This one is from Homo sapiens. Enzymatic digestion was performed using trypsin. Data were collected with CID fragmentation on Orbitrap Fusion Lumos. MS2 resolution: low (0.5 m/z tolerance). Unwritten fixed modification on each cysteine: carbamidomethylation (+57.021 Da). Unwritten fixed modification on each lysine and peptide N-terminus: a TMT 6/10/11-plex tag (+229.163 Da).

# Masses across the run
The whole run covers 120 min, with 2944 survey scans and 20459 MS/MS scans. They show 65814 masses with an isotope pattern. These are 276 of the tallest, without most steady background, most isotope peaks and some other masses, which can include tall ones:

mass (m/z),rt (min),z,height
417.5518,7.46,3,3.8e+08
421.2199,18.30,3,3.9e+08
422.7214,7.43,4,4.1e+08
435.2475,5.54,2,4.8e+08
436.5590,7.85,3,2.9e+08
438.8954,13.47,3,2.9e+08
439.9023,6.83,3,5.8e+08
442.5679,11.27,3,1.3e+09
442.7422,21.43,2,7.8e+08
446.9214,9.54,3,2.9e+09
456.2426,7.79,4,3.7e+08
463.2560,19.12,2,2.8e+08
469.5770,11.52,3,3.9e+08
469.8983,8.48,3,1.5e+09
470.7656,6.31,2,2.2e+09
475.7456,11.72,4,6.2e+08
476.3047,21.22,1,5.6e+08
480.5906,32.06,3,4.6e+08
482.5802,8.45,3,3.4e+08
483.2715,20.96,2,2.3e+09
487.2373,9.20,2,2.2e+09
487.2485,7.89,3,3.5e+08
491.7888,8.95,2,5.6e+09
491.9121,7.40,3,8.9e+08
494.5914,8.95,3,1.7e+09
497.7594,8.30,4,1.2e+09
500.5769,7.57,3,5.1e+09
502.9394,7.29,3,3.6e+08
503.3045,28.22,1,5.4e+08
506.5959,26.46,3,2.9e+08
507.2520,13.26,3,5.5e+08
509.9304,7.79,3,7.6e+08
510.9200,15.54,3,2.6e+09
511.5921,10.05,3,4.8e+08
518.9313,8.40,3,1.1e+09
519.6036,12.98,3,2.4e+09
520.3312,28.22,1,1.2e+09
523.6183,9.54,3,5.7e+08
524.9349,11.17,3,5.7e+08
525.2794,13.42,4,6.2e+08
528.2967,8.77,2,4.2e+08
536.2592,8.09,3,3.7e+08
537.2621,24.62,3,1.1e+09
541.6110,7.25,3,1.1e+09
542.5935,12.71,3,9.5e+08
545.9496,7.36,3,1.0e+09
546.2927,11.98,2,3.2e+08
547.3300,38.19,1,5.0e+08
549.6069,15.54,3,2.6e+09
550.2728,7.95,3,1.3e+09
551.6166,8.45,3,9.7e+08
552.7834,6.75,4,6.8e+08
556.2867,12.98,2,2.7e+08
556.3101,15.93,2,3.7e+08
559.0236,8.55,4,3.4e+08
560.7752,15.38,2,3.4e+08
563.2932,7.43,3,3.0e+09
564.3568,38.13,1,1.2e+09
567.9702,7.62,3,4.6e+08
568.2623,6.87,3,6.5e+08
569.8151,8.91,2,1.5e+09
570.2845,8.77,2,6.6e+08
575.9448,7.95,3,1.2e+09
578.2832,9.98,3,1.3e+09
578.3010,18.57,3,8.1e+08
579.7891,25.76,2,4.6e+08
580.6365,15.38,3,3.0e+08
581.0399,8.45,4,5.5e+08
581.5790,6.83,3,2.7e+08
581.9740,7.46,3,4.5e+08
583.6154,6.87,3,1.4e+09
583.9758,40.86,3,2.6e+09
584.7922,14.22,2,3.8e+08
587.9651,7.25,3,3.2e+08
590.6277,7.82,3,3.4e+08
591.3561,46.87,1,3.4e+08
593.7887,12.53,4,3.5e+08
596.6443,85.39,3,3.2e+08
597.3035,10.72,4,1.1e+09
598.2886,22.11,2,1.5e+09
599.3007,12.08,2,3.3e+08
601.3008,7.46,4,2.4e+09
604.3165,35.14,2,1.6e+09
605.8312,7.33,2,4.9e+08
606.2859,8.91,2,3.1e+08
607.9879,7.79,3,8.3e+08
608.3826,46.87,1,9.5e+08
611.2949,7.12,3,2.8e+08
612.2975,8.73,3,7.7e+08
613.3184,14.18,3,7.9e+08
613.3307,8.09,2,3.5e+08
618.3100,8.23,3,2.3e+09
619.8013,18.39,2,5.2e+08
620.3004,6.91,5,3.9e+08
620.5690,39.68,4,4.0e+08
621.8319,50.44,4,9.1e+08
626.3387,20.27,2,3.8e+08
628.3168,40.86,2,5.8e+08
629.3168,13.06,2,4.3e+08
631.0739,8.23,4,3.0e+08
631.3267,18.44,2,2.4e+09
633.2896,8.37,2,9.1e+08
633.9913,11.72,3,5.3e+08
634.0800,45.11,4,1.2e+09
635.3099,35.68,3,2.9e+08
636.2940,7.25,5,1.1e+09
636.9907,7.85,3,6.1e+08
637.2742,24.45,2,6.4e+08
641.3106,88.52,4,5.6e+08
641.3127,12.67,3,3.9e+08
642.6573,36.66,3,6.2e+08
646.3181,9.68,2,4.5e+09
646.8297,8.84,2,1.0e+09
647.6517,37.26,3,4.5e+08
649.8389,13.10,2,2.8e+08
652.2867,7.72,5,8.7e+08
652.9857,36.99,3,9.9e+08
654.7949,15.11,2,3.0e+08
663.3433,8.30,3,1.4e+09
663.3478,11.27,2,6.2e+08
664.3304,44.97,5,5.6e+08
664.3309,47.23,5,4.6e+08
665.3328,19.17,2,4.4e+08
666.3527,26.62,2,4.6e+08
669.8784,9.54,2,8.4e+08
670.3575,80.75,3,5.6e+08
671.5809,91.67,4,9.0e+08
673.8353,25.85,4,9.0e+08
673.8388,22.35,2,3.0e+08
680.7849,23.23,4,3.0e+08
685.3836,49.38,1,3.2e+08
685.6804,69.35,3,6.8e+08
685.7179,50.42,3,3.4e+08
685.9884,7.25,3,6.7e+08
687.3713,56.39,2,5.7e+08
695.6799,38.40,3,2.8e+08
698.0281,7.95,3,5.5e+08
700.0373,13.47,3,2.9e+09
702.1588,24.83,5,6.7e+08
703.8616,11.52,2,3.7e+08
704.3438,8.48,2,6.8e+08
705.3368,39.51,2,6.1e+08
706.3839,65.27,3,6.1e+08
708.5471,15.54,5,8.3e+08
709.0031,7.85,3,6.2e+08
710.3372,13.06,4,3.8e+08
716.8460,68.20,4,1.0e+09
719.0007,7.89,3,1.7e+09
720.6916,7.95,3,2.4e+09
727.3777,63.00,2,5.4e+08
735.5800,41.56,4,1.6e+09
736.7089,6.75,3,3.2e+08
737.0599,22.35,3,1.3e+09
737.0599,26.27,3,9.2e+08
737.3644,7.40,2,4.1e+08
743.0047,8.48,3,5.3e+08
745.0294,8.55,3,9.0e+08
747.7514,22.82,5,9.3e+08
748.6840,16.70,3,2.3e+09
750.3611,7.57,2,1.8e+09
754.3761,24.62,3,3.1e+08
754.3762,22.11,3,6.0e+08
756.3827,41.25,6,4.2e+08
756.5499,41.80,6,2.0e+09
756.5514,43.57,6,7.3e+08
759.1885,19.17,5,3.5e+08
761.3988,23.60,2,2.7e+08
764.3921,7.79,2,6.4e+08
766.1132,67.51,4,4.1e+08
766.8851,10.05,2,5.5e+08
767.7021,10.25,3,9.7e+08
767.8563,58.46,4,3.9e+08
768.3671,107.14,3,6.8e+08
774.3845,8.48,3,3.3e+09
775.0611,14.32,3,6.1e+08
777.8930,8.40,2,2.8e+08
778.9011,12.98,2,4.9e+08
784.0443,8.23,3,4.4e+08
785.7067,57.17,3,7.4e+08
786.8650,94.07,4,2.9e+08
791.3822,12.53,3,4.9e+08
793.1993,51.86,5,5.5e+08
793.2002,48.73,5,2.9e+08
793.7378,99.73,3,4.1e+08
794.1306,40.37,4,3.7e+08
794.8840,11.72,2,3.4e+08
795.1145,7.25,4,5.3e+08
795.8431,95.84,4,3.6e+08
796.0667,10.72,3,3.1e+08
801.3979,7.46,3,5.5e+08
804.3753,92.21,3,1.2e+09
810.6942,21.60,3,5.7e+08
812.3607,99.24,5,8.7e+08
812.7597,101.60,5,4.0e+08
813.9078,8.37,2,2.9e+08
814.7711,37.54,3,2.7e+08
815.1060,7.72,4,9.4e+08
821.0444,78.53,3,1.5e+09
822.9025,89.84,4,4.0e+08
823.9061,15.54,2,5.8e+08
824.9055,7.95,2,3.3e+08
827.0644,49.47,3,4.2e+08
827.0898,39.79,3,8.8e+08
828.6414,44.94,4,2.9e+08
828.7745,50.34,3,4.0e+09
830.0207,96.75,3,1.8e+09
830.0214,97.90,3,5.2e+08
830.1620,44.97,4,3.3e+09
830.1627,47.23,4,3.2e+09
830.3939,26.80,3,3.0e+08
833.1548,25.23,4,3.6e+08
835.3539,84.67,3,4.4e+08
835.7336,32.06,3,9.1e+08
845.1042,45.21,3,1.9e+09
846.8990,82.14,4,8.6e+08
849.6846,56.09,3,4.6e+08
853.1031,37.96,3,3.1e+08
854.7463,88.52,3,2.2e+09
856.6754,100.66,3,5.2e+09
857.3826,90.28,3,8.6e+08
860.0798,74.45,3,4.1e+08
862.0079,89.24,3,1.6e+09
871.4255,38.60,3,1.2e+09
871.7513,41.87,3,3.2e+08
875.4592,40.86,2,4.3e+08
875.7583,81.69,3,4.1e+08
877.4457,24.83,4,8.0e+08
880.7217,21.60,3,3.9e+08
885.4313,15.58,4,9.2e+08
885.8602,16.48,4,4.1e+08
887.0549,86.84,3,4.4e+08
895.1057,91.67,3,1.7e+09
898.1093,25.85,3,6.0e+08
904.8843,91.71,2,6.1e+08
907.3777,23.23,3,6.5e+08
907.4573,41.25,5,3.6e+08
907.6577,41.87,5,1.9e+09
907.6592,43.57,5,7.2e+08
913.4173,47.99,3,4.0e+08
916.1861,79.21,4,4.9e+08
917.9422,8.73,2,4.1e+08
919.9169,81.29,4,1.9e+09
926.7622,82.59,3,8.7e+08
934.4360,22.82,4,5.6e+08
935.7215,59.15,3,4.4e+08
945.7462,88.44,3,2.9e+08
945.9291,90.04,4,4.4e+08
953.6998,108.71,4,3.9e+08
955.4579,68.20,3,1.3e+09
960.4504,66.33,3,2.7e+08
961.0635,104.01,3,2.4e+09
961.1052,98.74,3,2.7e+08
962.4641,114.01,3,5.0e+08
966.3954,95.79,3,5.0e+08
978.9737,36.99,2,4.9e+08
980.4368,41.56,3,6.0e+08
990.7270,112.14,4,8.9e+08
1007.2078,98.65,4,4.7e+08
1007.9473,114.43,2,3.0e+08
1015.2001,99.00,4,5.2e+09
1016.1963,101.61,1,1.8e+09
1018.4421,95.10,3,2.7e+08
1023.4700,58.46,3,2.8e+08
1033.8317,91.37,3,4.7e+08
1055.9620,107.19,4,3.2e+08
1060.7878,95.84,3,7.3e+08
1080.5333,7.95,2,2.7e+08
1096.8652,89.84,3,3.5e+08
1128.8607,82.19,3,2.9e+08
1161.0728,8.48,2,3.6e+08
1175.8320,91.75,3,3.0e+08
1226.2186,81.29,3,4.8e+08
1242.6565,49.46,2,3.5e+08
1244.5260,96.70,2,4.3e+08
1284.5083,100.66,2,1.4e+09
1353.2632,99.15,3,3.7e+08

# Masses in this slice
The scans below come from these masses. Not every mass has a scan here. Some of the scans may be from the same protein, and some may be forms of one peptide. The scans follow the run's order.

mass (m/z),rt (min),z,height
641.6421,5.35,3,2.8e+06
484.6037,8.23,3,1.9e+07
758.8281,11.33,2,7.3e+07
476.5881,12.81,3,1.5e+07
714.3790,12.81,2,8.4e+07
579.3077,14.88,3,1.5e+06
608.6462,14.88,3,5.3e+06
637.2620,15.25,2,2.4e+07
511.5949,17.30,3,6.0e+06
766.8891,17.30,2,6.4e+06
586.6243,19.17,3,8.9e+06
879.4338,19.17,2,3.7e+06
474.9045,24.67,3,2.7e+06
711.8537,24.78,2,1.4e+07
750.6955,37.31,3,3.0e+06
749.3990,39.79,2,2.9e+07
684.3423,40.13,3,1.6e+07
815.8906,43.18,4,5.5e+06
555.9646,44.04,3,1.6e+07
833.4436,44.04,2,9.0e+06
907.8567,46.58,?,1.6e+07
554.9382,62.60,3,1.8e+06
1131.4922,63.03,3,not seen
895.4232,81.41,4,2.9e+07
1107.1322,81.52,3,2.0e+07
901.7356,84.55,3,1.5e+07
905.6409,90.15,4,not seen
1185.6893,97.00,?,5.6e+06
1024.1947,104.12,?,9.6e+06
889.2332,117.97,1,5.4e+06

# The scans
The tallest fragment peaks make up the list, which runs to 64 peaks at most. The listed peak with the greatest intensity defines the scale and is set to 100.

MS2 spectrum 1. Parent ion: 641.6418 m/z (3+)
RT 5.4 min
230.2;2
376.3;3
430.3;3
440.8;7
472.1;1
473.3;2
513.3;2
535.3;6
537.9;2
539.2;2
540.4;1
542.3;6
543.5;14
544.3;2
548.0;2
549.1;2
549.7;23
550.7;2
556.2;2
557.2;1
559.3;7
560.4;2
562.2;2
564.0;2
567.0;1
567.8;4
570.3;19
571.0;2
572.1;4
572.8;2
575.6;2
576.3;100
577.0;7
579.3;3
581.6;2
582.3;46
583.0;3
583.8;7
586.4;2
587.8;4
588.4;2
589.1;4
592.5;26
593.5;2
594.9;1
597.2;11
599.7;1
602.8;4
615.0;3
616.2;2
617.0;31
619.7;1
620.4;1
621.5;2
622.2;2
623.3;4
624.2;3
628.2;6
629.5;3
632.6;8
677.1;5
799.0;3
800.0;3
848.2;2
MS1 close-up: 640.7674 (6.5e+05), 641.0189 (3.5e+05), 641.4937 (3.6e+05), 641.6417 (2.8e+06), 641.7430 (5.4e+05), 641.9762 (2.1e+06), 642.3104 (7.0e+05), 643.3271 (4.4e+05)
First choice: S[+79.9663]RS[+79.9663]RS[+79.9663]PGRPPK
Probability correct: 0.65
Protein: Delta(14)-sterol reductase LBR (LBR, Q14739), if the peptide is right
Interpreted peaks: y1 (376.3); y6++ (440.8); b2-H2O (535.3); y3 (570.3)

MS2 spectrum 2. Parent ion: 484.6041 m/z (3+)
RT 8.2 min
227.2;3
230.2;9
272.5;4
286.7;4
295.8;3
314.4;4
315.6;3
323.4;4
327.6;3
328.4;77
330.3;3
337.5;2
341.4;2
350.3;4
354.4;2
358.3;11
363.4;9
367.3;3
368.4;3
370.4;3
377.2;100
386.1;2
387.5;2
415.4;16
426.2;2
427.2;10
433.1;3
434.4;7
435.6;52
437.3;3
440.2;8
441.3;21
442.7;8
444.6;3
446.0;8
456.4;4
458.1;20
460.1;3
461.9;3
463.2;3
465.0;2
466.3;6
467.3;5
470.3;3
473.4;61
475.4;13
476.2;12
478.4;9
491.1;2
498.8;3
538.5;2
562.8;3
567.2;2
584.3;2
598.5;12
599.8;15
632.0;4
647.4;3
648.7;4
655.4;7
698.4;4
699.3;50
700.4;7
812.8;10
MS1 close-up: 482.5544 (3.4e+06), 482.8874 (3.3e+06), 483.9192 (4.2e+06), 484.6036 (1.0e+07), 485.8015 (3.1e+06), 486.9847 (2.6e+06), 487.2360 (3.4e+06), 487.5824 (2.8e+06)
First choice: unidentified

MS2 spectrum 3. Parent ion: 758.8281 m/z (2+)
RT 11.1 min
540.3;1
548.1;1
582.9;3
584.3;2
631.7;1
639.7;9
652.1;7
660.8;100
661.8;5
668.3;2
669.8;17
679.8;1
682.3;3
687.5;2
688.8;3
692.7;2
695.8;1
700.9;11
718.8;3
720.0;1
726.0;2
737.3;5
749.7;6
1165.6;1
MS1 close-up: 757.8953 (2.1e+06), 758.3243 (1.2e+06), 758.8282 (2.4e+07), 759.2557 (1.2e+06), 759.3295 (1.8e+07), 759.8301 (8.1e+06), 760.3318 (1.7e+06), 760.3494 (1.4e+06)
First choice: YFQS[+79.9663]PSRS[+79.9663]R
Probability correct: 0.50
Other contenders: YFQS[+79.9663]PS[+79.9663]RSR (0.40)
Same sequence; the site is what is uncertain.
Protein: Serine/arginine-rich splicing factor 7 (SRSF7, Q16629)
Interpreted peaks for the first candidate: y5-H3PO4 (584.3); y5 (682.3); b4-H3PO4 (737.3); parent-H2O++ (749.7)

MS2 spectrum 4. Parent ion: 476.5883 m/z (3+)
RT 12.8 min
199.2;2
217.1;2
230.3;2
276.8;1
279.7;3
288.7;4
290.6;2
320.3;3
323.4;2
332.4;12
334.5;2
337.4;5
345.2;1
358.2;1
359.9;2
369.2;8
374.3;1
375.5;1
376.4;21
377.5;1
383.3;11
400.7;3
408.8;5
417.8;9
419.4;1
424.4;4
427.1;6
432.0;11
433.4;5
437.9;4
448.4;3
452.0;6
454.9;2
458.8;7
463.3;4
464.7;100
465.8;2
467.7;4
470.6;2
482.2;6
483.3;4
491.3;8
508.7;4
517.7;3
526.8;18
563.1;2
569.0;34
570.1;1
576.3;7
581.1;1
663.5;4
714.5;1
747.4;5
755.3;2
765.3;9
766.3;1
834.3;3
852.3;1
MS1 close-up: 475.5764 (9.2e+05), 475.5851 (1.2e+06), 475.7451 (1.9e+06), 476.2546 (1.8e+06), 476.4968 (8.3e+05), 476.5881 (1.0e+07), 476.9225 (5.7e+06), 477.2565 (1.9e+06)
First choice: AVT[+79.9663]PSSEAK
Probability correct: 0.90
Protein: Ataxin-2 (ATXN2, Q99700)
Interpreted peaks: y4++ (332.4); y1 (376.4); y1 isotope (377.5); b5++ (383.3); b6-H2O++ (417.8); y6++ (424.4); b7++ (491.3); b8++ (526.8); y3 (576.3); y4 (663.5); b5-H2O (747.4); b5 (765.3); b5 isotope (766.3)

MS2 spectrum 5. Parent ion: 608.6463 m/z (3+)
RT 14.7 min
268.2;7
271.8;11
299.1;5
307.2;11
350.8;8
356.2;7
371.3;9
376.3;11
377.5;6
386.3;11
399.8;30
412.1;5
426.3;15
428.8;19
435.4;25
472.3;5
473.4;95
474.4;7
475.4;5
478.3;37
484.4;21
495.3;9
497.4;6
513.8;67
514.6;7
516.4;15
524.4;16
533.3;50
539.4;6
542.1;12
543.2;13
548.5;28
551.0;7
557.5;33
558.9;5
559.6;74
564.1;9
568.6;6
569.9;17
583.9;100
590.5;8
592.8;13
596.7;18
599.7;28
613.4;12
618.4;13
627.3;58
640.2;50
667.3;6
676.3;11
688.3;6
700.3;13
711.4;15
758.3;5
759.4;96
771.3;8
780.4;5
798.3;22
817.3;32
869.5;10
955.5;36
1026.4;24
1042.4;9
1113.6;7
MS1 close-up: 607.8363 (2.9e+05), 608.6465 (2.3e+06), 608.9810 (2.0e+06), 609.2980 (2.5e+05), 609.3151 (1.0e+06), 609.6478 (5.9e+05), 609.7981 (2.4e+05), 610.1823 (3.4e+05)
First choice: QDGGTAPVASAS[+79.9663]PK
Probability correct: 0.98
Protein: RNA-binding protein 15 (RBM15, Q96T37)
Interpreted peaks: y3-H3PO4++ (271.8); y4-H3PO4++ (307.2); y5-H3PO4++ (350.8); y4++ (356.2); y1 (376.3); y6-H3PO4++ (386.3); y5++ (399.8); b7++ (428.8); y6++ (435.4); y2 (473.4); y2 isotope (474.4); b8++ (478.3); y8-H3PO4++ (484.4); b9++ (513.8); y8-H2O++ (524.4); y8++ (533.3); b10-H2O++ (548.5); b10++ (557.5); y9++ (568.6); b11-H2O++ (583.9); b11++ (592.8); y4-H3PO4 (613.4); b12-H3PO4++ or y12-H3PO4++ (627.3); y3 (640.2); b12++ or y12++ (676.3); b5 (688.3); y5-H3PO4 (700.3); y4 (711.4); b6 (759.4); y6-H3PO4 (771.3); y5-H2O (780.4); y5 (798.3); y6 (869.5); b8 (955.5); b10 (1113.6)

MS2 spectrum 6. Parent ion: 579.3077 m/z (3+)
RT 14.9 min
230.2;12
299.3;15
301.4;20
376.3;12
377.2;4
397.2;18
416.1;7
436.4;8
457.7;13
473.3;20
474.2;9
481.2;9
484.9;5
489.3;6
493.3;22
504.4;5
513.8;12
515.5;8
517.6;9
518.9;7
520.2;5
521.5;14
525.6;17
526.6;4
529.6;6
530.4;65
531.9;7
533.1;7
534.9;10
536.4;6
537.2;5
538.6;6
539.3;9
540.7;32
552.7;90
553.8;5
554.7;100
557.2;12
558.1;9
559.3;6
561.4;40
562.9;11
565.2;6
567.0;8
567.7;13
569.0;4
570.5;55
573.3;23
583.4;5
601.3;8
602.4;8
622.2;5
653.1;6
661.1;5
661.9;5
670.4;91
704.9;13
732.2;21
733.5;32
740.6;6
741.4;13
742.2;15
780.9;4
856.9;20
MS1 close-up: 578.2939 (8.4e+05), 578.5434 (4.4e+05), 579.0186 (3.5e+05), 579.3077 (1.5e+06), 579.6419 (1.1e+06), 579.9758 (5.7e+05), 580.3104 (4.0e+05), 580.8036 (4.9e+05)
First choice: S[+79.9663]PQENLREPK
Probability correct: 0.99
Protein: PHD finger protein 20 (PHF20, Q9BVI0)
Interpreted peaks: y1 (376.3); b1 (397.2); y5++ (436.4); y2 (473.3); y6++ (493.3); b7-H3PO4++ (518.9); b7++ (567.7); parent-H2O+++ (573.3); b8-H3PO4++ (583.4); y3 (602.4); y9++ (670.4); y4-NH3 (741.4)

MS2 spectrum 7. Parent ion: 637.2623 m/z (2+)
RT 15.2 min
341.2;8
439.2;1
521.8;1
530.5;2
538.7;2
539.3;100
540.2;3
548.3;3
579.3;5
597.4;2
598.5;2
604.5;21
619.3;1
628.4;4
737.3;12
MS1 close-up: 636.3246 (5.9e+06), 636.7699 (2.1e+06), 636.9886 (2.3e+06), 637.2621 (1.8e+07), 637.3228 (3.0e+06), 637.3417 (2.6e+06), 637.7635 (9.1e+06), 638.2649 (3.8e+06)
First choice: YFQS[+79.9663]PS[+79.9663]R
Probability correct: 0.90
Protein: Serine/arginine-rich splicing factor 7 (SRSF7, Q16629)
Interpreted peaks: y3-H3PO4 (341.2); y3 (439.2); parent-H2O++ (628.4); b4-H3PO4 (737.3)

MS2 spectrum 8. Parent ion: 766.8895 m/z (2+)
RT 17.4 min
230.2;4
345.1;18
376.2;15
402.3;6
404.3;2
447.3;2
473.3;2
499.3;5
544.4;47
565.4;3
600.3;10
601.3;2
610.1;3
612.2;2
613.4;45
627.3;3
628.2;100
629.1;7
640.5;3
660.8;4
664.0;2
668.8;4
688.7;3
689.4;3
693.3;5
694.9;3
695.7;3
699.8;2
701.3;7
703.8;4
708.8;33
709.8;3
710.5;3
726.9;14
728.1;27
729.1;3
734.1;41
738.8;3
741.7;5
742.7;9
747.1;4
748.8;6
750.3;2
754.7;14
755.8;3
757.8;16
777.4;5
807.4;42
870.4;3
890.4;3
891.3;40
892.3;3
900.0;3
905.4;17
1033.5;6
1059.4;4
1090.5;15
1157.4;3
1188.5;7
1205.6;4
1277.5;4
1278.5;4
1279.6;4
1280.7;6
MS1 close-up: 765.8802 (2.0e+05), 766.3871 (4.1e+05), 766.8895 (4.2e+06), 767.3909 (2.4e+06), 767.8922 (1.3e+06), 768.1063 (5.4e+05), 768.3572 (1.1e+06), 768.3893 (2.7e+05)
First choice: DGPEPPS[+79.9663]PAK
Probability correct: 0.99
Protein: Zinc finger protein 335 (ZNF335, Q9H4Z2)
Interpreted peaks: b1 (345.1); y1 (376.2); b2 (402.3); y6-H3PO4++ (404.3); y2 (447.3); b3 (499.3); y3 (544.4); a4 (600.3); y4-H3PO4 (613.4); b4 (628.2); b4 isotope (629.1); y4-H2O (693.3); y5-H3PO4 (710.5); parent-H2O++ (757.8); y6-H3PO4 (807.4); b7-H3PO4 (891.3); b7-H3PO4 isotope (892.3); y6 (905.4); y8-H3PO4 (1033.5); b9-H3PO4 (1059.4); y9-H3PO4 (1090.5); b9 (1157.4); y9 (1188.5)

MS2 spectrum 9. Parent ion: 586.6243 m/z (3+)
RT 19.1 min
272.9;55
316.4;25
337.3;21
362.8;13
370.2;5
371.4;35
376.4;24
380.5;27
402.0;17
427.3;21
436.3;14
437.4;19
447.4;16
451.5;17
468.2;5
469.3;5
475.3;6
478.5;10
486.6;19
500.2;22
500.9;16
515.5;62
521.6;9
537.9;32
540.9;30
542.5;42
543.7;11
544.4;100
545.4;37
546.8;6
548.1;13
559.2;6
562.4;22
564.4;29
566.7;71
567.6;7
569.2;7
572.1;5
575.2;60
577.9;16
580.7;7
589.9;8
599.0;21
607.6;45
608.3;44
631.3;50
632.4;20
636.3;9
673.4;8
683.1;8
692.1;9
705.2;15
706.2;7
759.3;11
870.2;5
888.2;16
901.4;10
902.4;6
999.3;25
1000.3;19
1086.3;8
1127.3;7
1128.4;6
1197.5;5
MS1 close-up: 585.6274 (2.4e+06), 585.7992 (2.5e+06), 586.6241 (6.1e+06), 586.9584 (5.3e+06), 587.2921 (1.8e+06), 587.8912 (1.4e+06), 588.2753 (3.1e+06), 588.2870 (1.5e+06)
First choice: S[+79.9663]APAS[+79.9663]PVQSPAK
Probability correct: 0.99
Protein: Beta-adducin (ADD2, P35612)
Interpreted peaks: y3++ (272.9); y4++ (316.4); b2-H3PO4 (370.2); y1 (376.4); y5++ (380.5); b6-H3PO4++ (402.0); y2 (447.4); b7-H3PO4++ (451.5); b2 (468.2); y7++ (478.5); b7++ (500.2); b8-H3PO4++ (515.5); y3 (544.4); y3 isotope (545.4); b8++ (564.4); parent-H2O+++ (580.7); b9-H2O++ (599.0); b9++ or b10-H3PO4++ (607.6); y4 (631.3); y4 isotope (632.4); b4 (636.3); b11++ (692.1); b5-H3PO4 (705.2); b5-H3PO4 isotope (706.2); y5 (759.3); b7-H3PO4 (901.4); b7-H3PO4 isotope (902.4); b7 (999.3); b7 isotope (1000.3); b8 (1127.3); b8 isotope (1128.4); b9-NH3 (1197.5)

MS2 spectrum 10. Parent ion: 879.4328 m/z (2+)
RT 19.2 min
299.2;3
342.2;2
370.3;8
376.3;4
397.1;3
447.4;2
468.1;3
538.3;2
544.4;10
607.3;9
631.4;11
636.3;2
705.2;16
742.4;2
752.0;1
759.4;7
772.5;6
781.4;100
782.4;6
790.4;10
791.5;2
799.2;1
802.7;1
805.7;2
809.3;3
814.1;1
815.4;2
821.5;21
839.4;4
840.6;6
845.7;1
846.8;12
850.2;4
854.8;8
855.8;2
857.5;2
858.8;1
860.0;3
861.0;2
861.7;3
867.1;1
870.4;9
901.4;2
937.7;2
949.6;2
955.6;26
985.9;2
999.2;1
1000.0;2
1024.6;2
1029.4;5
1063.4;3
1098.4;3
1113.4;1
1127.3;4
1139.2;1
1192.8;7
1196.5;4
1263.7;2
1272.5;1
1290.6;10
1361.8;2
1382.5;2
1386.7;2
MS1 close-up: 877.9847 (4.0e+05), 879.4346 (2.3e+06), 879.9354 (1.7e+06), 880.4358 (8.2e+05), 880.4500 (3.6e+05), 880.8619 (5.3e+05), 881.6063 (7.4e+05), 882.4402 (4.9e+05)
The same neutral mass as scan 9, in a different charge state and at about the same time. The peaks in common include that scan's b2, b4, b8, y1, y3, y4 and y5.
First choice: S[+79.9663]APAS[+79.9663]PVQSPAK
Probability correct: 0.99
Protein: Beta-adducin (ADD2, P35612)
Interpreted peaks: b2-H3PO4 (370.3); y1 (376.3); b1 (397.1); b2 (468.1); b4-H3PO4 (538.3); y3 (544.4); y4 (631.4); b4 (636.3); b5-H3PO4 (705.2); y5 (759.4); y6-H2O (840.6); parent-H2O++ (870.4); b7-H3PO4 (901.4); y7 (955.6); y8-H3PO4 (1024.6); b8-H3PO4 (1029.4); b8 (1127.3); y10-H3PO4 (1192.8); b9-H2O (1196.5); y11-H3PO4 (1263.7); y10 (1290.6); y11 (1361.8)

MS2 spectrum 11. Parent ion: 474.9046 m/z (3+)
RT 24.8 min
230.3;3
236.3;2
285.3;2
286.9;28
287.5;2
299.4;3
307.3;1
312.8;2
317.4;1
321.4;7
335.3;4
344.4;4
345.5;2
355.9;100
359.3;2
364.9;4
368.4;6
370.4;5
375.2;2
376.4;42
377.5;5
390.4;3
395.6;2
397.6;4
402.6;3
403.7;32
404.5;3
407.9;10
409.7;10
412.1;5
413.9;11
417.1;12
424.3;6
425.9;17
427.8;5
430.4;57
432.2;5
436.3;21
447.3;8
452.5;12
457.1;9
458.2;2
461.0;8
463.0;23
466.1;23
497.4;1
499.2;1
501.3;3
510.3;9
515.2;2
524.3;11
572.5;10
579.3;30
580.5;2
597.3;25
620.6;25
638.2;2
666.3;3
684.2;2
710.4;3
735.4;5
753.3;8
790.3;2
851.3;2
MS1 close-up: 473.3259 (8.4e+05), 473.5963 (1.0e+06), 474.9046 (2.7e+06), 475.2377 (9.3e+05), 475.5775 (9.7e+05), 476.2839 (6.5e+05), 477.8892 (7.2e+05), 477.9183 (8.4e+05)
First choice: S[+79.9663]LSSS[+79.9663]PVK
Probability correct: 0.85
Other contenders: SLS[+79.9663]SS[+79.9663]PVK (0.10)
Same sequence; the site is what is uncertain.
Protein: Cdc42 effector protein 4 (CDC42EP4, Q9H3Q1)
Interpreted peaks for the first candidate: y3++ (286.9); y4-H3PO4++ (321.4); y1-NH3 (359.3); y5-H3PO4++ (364.9); y4++ (370.4); y1 (376.4); y5++ (413.9); b6-H3PO4++ (425.9); y6++ (457.1); b2 (510.3); b7++ (524.3); y3 (572.5); b3-H2O (579.3); b3-H2O isotope (580.5); b3 (597.3); b5 (851.3)

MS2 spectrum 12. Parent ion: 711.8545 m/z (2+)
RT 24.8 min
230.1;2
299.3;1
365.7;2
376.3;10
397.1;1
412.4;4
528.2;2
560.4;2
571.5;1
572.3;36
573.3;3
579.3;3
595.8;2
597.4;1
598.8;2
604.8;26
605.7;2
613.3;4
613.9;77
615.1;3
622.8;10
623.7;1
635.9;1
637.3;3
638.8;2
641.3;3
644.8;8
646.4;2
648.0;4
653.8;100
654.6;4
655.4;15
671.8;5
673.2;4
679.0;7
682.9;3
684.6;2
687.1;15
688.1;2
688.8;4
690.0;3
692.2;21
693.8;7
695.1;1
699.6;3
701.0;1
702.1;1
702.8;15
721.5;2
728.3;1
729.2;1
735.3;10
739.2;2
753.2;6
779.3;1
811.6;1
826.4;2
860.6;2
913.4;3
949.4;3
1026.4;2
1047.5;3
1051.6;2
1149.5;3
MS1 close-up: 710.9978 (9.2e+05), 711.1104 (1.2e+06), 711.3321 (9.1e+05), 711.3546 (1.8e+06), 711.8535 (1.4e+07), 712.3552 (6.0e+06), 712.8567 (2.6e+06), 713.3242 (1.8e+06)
First choice: S[+79.9663]LSSS[+79.9663]PVK
Probability correct: 0.98
Protein: Cdc42 effector protein 4 (CDC42EP4, Q9H3Q1)
Interpreted peaks: y1 (376.3); b2-H3PO4 (412.4); y3 (572.3); y3 isotope (573.3); b3-H2O (579.3); y4-H3PO4 (641.3); parent-H2O++ (702.8); y4-H2O (721.5); b5-H3PO4 (753.2); y6 (913.4); b7-H3PO4 (949.4); b7 (1047.5)

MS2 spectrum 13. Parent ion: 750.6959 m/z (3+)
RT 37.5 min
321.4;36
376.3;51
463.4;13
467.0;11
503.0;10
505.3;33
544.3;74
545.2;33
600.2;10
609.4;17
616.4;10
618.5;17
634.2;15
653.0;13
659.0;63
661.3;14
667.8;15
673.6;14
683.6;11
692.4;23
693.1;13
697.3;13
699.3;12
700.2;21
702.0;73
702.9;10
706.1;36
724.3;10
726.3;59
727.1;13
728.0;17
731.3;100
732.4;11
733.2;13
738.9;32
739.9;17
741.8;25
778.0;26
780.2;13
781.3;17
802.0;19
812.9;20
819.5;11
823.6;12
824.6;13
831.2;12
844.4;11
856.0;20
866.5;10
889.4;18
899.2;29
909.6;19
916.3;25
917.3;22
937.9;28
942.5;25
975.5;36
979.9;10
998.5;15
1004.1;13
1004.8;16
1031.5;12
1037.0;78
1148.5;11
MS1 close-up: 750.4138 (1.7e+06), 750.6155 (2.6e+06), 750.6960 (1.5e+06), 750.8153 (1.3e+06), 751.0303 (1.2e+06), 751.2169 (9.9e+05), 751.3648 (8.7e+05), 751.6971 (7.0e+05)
First choice: VSVTTNTTDSVS[+79.9663]DEEK
Probability correct: 0.95
Protein: Dual E2 ubiquitin-conjugating enzyme/E3 ubiquitin-protein ligase BIRC6 (BIRC6, Q9NR09)
Interpreted peaks: y1 (376.3); y2 (505.3); y8++ or b10-H2O++ (609.4); b4 (616.4); b10++ (618.5); y3 (634.2); b11-H2O++ (659.0); b11++ (667.8); b14-H3PO4++ (824.6); y5 (916.3); b15++ (937.9); y6-NH3 (998.5); b9 (1148.5)

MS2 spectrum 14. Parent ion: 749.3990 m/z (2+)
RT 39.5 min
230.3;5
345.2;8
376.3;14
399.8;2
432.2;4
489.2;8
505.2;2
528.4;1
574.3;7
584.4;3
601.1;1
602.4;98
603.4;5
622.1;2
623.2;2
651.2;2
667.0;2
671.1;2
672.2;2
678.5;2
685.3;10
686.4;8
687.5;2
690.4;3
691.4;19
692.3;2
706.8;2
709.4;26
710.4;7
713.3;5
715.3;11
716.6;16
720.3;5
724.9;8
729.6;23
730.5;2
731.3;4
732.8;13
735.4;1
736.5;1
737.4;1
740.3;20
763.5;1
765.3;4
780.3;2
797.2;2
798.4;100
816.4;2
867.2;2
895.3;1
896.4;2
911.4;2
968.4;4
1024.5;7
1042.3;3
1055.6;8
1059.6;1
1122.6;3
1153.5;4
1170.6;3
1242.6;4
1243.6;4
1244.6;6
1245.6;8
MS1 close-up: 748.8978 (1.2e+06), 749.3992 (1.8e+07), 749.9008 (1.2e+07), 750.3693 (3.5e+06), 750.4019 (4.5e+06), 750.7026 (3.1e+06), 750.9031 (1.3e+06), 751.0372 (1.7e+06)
First choice: DSGIIT[+79.9663]PEK
Probability correct: 0.99
Protein: Isoform 2 of Zinc finger homeobox protein 4 (ZFHX4, Q86UP3-2)
Interpreted peaks: b1 (345.2); y1 (376.3); b2 (432.2); b3 (489.2); a4 (574.3); y3 or b4 (602.4); y4-H3PO4 (685.3); b5 (715.3); parent-H2O++ (740.3); y4-H2O (765.3); b6-H3PO4 or y5-H3PO4 (798.4); b8-H3PO4 (1024.5); y8-H3PO4 (1055.6); b8 (1122.6); y8 (1153.5)

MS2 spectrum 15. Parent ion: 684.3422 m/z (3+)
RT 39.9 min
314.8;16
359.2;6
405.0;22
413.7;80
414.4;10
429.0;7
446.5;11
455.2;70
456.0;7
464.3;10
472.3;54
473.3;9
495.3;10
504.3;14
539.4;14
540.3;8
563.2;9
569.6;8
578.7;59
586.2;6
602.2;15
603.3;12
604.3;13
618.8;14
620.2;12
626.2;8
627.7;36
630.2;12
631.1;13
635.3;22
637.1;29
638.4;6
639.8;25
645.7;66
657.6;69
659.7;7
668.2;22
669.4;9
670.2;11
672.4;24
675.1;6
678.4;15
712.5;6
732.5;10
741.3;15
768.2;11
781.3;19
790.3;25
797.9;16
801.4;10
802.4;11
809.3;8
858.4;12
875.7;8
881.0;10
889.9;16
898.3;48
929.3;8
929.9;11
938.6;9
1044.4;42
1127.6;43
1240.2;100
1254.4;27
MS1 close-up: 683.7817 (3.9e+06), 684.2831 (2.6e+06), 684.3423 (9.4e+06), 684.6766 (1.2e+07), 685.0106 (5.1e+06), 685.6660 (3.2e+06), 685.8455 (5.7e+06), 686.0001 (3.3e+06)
First choice: EMGTPLADT[+79.9663]PTRPVTR
Probability correct: 0.95
Protein: Dihydropyrimidinase-related protein 5 (DPYSL5, Q9BPU6)
Interpreted peaks: y5++ (314.8); b1 (359.2); y7++ (413.7); y8-H3PO4++ or y4-NH3 (455.2); y4 (472.3); y4 isotope (473.3); y8++ (504.3); b9-H2O++ (604.3); b4-H2O (630.2); parent-H2O+++ (678.4); y14-H3PO4++ (732.5); b12-H3PO4++ (741.3); y14++ or b12-H2O++ (781.3); b12++ or b13-H3PO4++ (790.3); y15-H3PO4++ (797.9); b6 (858.4); b15-H3PO4++ (889.9); b8 (1044.4); b9-H3PO4 (1127.6)

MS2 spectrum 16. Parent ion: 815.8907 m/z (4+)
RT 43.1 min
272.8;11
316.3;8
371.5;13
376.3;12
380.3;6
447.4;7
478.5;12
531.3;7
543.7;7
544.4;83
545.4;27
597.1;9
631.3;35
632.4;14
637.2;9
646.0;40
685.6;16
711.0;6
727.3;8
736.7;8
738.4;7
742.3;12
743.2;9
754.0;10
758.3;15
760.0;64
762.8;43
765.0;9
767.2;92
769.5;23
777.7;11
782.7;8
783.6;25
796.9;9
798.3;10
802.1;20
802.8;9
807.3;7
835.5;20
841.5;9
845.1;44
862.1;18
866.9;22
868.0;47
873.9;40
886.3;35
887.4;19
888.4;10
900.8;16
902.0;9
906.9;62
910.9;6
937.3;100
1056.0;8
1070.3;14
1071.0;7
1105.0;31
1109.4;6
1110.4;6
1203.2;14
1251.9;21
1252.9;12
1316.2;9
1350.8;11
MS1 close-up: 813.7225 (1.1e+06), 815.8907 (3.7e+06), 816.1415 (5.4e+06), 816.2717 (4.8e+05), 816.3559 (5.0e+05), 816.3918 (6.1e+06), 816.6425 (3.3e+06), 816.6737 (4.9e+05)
Compared with scan 9, this peptide measures about 1502.68 Da heavier. The peaks in common include that scan's y1, y2, y3, y3++, y4, y4++, y5++ and y7++. Moved by the same mass, divided by the ion's charge: that scan's b7++ to 1251.9 (b19++ here).
First choice: ETAPEEPGS[+79.9663]PAKS[+79.9663]APAS[+79.9663]PVQSPAK
Probability correct: 0.85
Protein: Beta-adducin (ADD2, P35612)
Interpreted peaks: y3++ (272.8); y4++ (316.3); y1 (376.3); y5++ (380.3); y2 (447.4); y7++ (478.5); b3 (531.3); y3 (544.4); y3 isotope (545.4); y4 (631.3); y4 isotope (632.4); y10++ (646.0); y15+++ (685.6); y5-NH3 (742.3); y17+++ or y18-H3PO4+++ (760.0); y12++ (765.0); y19+++ (835.5); y6-NH3 (841.5); b12++ (866.9); b6 (886.3); b6 isotope (887.4); y21+++ (910.9); b14-H3PO4++ (937.3); b16++ (1070.3); b17-H3PO4++ (1105.0); b9-H3PO4 (1109.4); b19++ (1251.9)

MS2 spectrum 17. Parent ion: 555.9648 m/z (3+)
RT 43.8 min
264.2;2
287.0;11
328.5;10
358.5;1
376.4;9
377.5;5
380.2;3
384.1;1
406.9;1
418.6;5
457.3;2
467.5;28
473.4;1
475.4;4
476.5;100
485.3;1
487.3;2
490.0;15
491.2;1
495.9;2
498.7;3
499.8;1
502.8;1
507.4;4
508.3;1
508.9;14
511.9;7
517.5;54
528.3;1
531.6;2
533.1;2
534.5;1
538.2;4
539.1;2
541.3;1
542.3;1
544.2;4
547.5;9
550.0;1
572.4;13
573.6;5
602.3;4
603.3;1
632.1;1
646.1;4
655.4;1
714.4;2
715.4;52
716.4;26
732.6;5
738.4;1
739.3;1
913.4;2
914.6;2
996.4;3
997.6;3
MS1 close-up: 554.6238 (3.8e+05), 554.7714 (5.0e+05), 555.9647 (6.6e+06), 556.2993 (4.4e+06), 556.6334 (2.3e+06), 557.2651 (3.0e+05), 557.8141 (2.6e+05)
First choice: ENELPTT[+79.9663]PVK
Probability correct: 0.98
Protein: Deformed epidermal autoregulatory factor 1 homolog (DEAF1, O75398)
Interpreted peaks: y3++ (287.0); y4-H3PO4++ (328.5); y1 (376.4); y6-H2O++ (467.5); y2 (475.4); y6++ (476.5); b7-H3PO4++ (498.7); y7++ (533.1); b8-H3PO4++ (547.5); y3 (572.4); y3 isotope (573.6); b3 (602.3); b3 isotope (603.3); y4-H3PO4 (655.4); b4 (715.4); b4 isotope (716.4); b6 (913.4); b7-H3PO4 (996.4)

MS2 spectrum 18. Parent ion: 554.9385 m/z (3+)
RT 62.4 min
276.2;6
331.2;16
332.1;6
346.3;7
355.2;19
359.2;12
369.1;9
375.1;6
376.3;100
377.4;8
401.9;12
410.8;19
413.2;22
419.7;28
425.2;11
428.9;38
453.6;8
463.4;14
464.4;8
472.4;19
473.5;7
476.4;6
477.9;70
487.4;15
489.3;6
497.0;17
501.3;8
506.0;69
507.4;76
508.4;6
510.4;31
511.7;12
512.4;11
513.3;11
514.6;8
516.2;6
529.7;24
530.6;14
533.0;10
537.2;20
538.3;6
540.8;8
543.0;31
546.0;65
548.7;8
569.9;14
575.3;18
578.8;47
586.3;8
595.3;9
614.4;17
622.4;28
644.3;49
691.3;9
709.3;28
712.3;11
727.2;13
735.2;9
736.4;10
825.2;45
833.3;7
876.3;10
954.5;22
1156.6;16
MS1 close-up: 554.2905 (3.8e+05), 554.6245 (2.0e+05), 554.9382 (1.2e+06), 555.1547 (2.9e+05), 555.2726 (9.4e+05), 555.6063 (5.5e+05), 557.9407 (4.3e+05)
First choice: DS[+79.9663]SLLESDMK
Probability correct: 0.65
Other contenders: DSS[+79.9663]LLESDMK (0.35)
Same sequence; the site is what is uncertain.
Protein: Nuclear valosin-containing protein-like (NVL, O15381)
Interpreted peaks for the first candidate: y4++ (355.2); y1 (376.3); y1 isotope (377.4); y5-H2O++ (410.8); b5++ (413.2); y5++ (419.7); b6-H3PO4++ (428.9); b7-H3PO4++ (472.4); y6++ (476.4); b6++ (477.9); y2-H2O (489.3); b3-H3PO4 (501.3); y2 (507.4); y2 isotope (508.4); b7-H2O++ or b2 (512.4); b8-H3PO4++ (529.7); y7++ (533.0); b8-H2O++ (569.9); b8++ (578.8); b9-H3PO4++ (595.3); b4-H3PO4 (614.4); y3 (622.4); b9++ (644.3); y4 (709.3); b4 (712.3); b6 (954.5); b8 (1156.6)

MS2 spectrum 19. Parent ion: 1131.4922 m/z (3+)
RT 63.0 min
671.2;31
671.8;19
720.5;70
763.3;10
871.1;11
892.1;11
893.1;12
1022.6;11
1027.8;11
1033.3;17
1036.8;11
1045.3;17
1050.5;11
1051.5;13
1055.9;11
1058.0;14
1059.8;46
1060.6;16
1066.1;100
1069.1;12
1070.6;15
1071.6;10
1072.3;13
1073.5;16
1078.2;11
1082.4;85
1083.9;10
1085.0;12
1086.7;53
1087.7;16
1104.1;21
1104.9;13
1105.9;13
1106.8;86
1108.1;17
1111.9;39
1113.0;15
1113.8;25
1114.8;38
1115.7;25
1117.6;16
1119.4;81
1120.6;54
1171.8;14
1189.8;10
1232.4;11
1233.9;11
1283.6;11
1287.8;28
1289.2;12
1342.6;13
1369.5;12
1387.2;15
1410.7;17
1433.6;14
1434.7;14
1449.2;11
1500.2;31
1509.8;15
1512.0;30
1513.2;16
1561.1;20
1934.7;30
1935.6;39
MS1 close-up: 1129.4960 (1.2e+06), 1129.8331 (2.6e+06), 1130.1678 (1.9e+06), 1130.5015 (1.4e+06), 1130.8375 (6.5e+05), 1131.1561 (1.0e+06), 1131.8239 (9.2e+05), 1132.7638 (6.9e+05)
First choice: no reliable match

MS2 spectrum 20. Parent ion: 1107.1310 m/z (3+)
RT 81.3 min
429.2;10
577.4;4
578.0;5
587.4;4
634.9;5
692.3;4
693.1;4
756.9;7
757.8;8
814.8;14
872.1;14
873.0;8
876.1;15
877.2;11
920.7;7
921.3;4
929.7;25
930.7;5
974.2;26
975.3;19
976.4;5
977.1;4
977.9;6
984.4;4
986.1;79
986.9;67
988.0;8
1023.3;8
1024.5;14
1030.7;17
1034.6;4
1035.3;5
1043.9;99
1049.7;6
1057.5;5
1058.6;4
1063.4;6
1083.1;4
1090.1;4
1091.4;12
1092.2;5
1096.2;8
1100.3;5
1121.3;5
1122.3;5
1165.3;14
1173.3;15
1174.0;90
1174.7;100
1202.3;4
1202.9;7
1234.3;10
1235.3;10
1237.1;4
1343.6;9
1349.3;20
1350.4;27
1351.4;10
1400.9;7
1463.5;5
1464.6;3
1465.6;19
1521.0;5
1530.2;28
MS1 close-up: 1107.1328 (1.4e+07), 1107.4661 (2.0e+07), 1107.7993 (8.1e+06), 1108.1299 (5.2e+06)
First choice: KPATPAEDDEDDDIDLFGS[+79.9663]DNEEED
Probability correct: 0.99
Protein: Elongation factor 1-delta (EEF1D, P29692)
Interpreted peaks: b4++ (429.2); b7++ (577.4); b1 (587.4); b9++ (692.3); b10++ (756.9); b11++ (814.8); b12++ (872.1); y8-H3PO4 (876.1); y8-H3PO4 isotope (877.2); b13++ (929.7); y8 (974.2); y8 isotope (975.3); b14++ (986.1); y9-H3PO4 (1023.3); b6 (1024.5); b15++ (1043.9); b16-H2O++ or b16-NH3++ (1091.4); y9 (1121.3); b17++ (1174.0); b18++ (1202.3); y10 (1234.3); y11 (1349.3)

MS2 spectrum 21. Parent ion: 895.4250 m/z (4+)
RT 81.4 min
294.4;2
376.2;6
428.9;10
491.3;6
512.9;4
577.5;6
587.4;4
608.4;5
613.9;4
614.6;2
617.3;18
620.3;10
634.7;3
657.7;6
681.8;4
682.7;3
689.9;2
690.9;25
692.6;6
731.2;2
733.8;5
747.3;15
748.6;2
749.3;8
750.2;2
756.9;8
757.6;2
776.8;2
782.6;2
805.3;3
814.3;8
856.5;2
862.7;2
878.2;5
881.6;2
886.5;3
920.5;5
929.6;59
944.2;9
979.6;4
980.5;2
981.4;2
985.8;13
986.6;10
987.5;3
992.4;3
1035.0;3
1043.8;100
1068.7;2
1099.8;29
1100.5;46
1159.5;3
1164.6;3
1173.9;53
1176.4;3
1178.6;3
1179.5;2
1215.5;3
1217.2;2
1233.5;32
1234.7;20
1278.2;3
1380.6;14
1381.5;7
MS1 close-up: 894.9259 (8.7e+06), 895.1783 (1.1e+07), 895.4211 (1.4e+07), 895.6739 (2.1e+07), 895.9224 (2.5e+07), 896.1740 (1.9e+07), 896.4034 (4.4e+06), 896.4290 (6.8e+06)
Relative to scan 20, this peptide measures about 259.30 Da heavier. Recurring here: scan 20's b4++, b7++, b10++, b11++, b13++, b14++, b15++ and b17++. Shifted by that mass: scan 20's y8 to 1233.5 (y9 here), y9 to 1380.6 (y10 here).
First choice: KPATPAEDDEDDDIDLFGS[-18.0106]DNEEEDK
Probability correct: 0.75
Other contenders: KPATPAEDDEDDDIDLFGSD[-18.0106]NEEEDK (0.10)
Same sequence; the site is what is uncertain.
Protein: Elongation factor 1-delta (EEF1D, P29692)
Interpreted peaks for the first candidate: y1 (376.2); b4++ (428.9); y2 (491.3); b6++ (512.9); b7++ (577.5); b1 (587.4); y9++ (617.3); y3 (620.3); y10++ (690.9); y11++ (747.3); y4 (749.3); y4 isotope (750.2); b10++ (756.9); b11++ (814.3); b4 (856.5); y5 (878.2); b13-H2O++ (920.5); b13++ (929.6); b14++ (985.8); y6 (992.4); b15++ (1043.8); b16++ (1100.5); y8-NH3 (1159.5); b17-H2O++ (1164.6); b17++ (1173.9); y8 (1176.4); y9-H2O (1215.5); y9 (1233.5); y20++ (1278.2); y10 (1380.6); y10 isotope (1381.5)

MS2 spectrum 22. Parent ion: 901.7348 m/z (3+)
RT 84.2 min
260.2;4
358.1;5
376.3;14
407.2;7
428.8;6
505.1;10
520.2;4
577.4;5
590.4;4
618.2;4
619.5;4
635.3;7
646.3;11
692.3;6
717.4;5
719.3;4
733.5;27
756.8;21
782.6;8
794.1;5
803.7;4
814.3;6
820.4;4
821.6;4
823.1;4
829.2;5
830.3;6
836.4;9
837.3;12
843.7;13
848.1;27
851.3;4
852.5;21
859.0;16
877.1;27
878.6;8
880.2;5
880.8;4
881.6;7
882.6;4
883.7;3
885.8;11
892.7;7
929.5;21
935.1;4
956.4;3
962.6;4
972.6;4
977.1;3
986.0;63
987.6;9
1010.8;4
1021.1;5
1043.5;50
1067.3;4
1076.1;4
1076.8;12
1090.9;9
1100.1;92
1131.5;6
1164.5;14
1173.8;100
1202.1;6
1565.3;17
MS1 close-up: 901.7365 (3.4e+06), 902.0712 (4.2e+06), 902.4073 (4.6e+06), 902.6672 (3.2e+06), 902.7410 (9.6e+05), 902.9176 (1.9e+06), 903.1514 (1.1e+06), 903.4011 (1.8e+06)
Against scan 20, the neutral mass is about 616.19 Da lighter. Shared peaks include scan 20's b10++, b13++, b14++, b15++ and b17++. Moved by the same mass: scan 20's y8 to 358.1 (y3 here), y9 to 505.1 (y4 here), y11 to 733.5 (y6 here).
First choice: KPATPAEDDEDDDIDLFGS[+79.9663]D
Probability correct: 0.99
Protein: Elongation factor 1-delta (EEF1D, P29692)
Interpreted peaks: y3-H3PO4 (260.2); y3 (358.1); y4 (505.1); y6 (733.5); b10++ (756.8); b13++ (929.5); b14-H2O++ (977.1); b14++ (986.0); b15++ (1043.5); y9 (1076.8); b16++ (1100.1); b17++ (1173.8)

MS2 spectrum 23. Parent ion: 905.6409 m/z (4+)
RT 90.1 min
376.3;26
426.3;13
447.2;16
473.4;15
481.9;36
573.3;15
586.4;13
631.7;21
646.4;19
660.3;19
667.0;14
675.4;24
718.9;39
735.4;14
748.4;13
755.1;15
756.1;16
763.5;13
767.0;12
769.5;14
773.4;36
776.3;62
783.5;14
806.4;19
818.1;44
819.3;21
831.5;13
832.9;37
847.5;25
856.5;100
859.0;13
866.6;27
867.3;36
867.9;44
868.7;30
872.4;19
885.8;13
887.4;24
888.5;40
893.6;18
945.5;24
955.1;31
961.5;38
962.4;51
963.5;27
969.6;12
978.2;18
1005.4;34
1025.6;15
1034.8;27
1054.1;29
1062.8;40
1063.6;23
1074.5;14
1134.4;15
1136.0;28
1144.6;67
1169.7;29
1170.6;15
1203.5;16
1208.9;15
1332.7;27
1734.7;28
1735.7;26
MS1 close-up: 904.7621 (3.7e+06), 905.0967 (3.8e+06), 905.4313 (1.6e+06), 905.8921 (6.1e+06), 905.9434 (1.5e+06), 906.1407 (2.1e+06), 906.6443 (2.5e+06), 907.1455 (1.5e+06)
First choice: PVFSIGDEEEYDTDEIDSSSMS[+79.9663]DDDRK
Probability correct: 0.45
Other contenders: PVFSIGDEEEYDTDEIDSSS[+79.9663]MSDDDRK (0.40); PVFSIGDEEEYDTDEIDSS[+79.9663]SMSDDDRK (0.10)
Same sequence; the site is what is uncertain.
Protein: TBC1 domain family member 23 (TBC1D23, Q9NUY8)
Interpreted peaks for the first candidate: y1 (376.3); b2 (426.3); b3 (573.3); y8++ (631.7); b4 (660.3); y9++ (675.4); y10++ (718.9); y17+++ (763.5); b5 (773.4); y11++ (776.3); y12++ (832.9); b13-H2O++ (847.5); b13++ (856.5); y13-H2O++ (888.5); b7 (945.5); y14++ (955.1); b15-H2O++ (969.6); y15++ (1005.4); b16++ (1034.8); y16-H2O++ (1054.1); y16++ (1062.8); b8 (1074.5); y17++ (1144.6); b9 (1203.5); y18++ (1208.9); b10 (1332.7)

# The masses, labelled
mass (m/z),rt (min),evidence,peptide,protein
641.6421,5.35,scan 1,S[+79.9663]RS[+79.9663]RS[+79.9663]PGRPPK (uncertain),"LBR, if the peptide is right"
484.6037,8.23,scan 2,unlabelled,-
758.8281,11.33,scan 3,YFQS[+79.9663]PSRS[+79.9663]R (site uncertain),SRSF7
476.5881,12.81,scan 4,AVT[+79.9663]PSSEAK,ATXN2
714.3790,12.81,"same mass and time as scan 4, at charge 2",AVT[+79.9663]PSSEAK,ATXN2
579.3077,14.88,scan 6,S[+79.9663]PQENLREPK,PHF20
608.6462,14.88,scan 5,QDGGTAPVASAS[+79.9663]PK,RBM15
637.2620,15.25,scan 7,YFQS[+79.9663]PS[+79.9663]R,SRSF7
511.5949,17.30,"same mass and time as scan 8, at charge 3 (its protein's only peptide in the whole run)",DGPEPPS[+79.9663]PAK,ZNF335 (rests on one peptide)
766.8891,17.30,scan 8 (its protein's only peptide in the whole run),DGPEPPS[+79.9663]PAK,ZNF335 (rests on one peptide)
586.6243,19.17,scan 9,S[+79.9663]APAS[+79.9663]PVQSPAK,ADD2
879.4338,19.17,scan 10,S[+79.9663]APAS[+79.9663]PVQSPAK,ADD2
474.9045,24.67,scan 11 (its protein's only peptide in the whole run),S[+79.9663]LSSS[+79.9663]PVK (site uncertain),CDC42EP4 (rests on one peptide)
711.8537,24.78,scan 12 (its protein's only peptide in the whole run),S[+79.9663]LSSS[+79.9663]PVK,CDC42EP4 (rests on one peptide)
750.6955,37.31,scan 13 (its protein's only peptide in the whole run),VSVTTNTTDSVS[+79.9663]DEEK,BIRC6 (rests on one peptide)
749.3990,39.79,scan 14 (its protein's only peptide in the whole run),DSGIIT[+79.9663]PEK,ZFHX4 (rests on one peptide)
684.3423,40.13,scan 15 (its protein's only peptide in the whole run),EMGTPLADT[+79.9663]PTRPVTR,DPYSL5 (rests on one peptide)
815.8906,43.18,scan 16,ETAPEEPGS[+79.9663]PAKS[+79.9663]APAS[+79.9663]PVQSPAK,ADD2
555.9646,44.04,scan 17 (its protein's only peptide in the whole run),ENELPTT[+79.9663]PVK,DEAF1 (rests on one peptide)
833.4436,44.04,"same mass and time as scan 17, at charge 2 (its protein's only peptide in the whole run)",ENELPTT[+79.9663]PVK,DEAF1 (rests on one peptide)
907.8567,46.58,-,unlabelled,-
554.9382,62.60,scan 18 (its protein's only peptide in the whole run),DS[+79.9663]SLLESDMK (site uncertain),NVL (rests on one peptide)
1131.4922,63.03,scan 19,unlabelled,-
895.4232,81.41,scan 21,KPATPAEDDEDDDIDLFGS[-18.0106]DNEEEDK (site uncertain),EEF1D
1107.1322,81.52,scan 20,KPATPAEDDEDDDIDLFGS[+79.9663]DNEEED,EEF1D
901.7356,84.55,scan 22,KPATPAEDDEDDDIDLFGS[+79.9663]D,EEF1D
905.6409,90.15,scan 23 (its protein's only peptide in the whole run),PVFSIGDEEEYDTDEIDSSSMS[+79.9663]DDDRK (site uncertain),TBC1D23 (rests on one peptide)
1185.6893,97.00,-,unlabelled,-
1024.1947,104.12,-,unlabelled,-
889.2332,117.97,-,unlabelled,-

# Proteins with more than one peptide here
- Scans 3 and 7: 2 peptides of Serine/arginine-rich splicing factor 7 (SRSF7, Q16629). These scans cover residues 189-197 of its 238 residues.
- Scans 9, 10 and 16: 2 peptides of Beta-adducin (ADD2, P35612). These scans cover residues 584-607 of its 726 residues.
- Scans 20, 21 and 22: 3 peptides of Elongation factor 1-delta (EEF1D, P29692). These scans cover residues 144-169 of its 281 residues.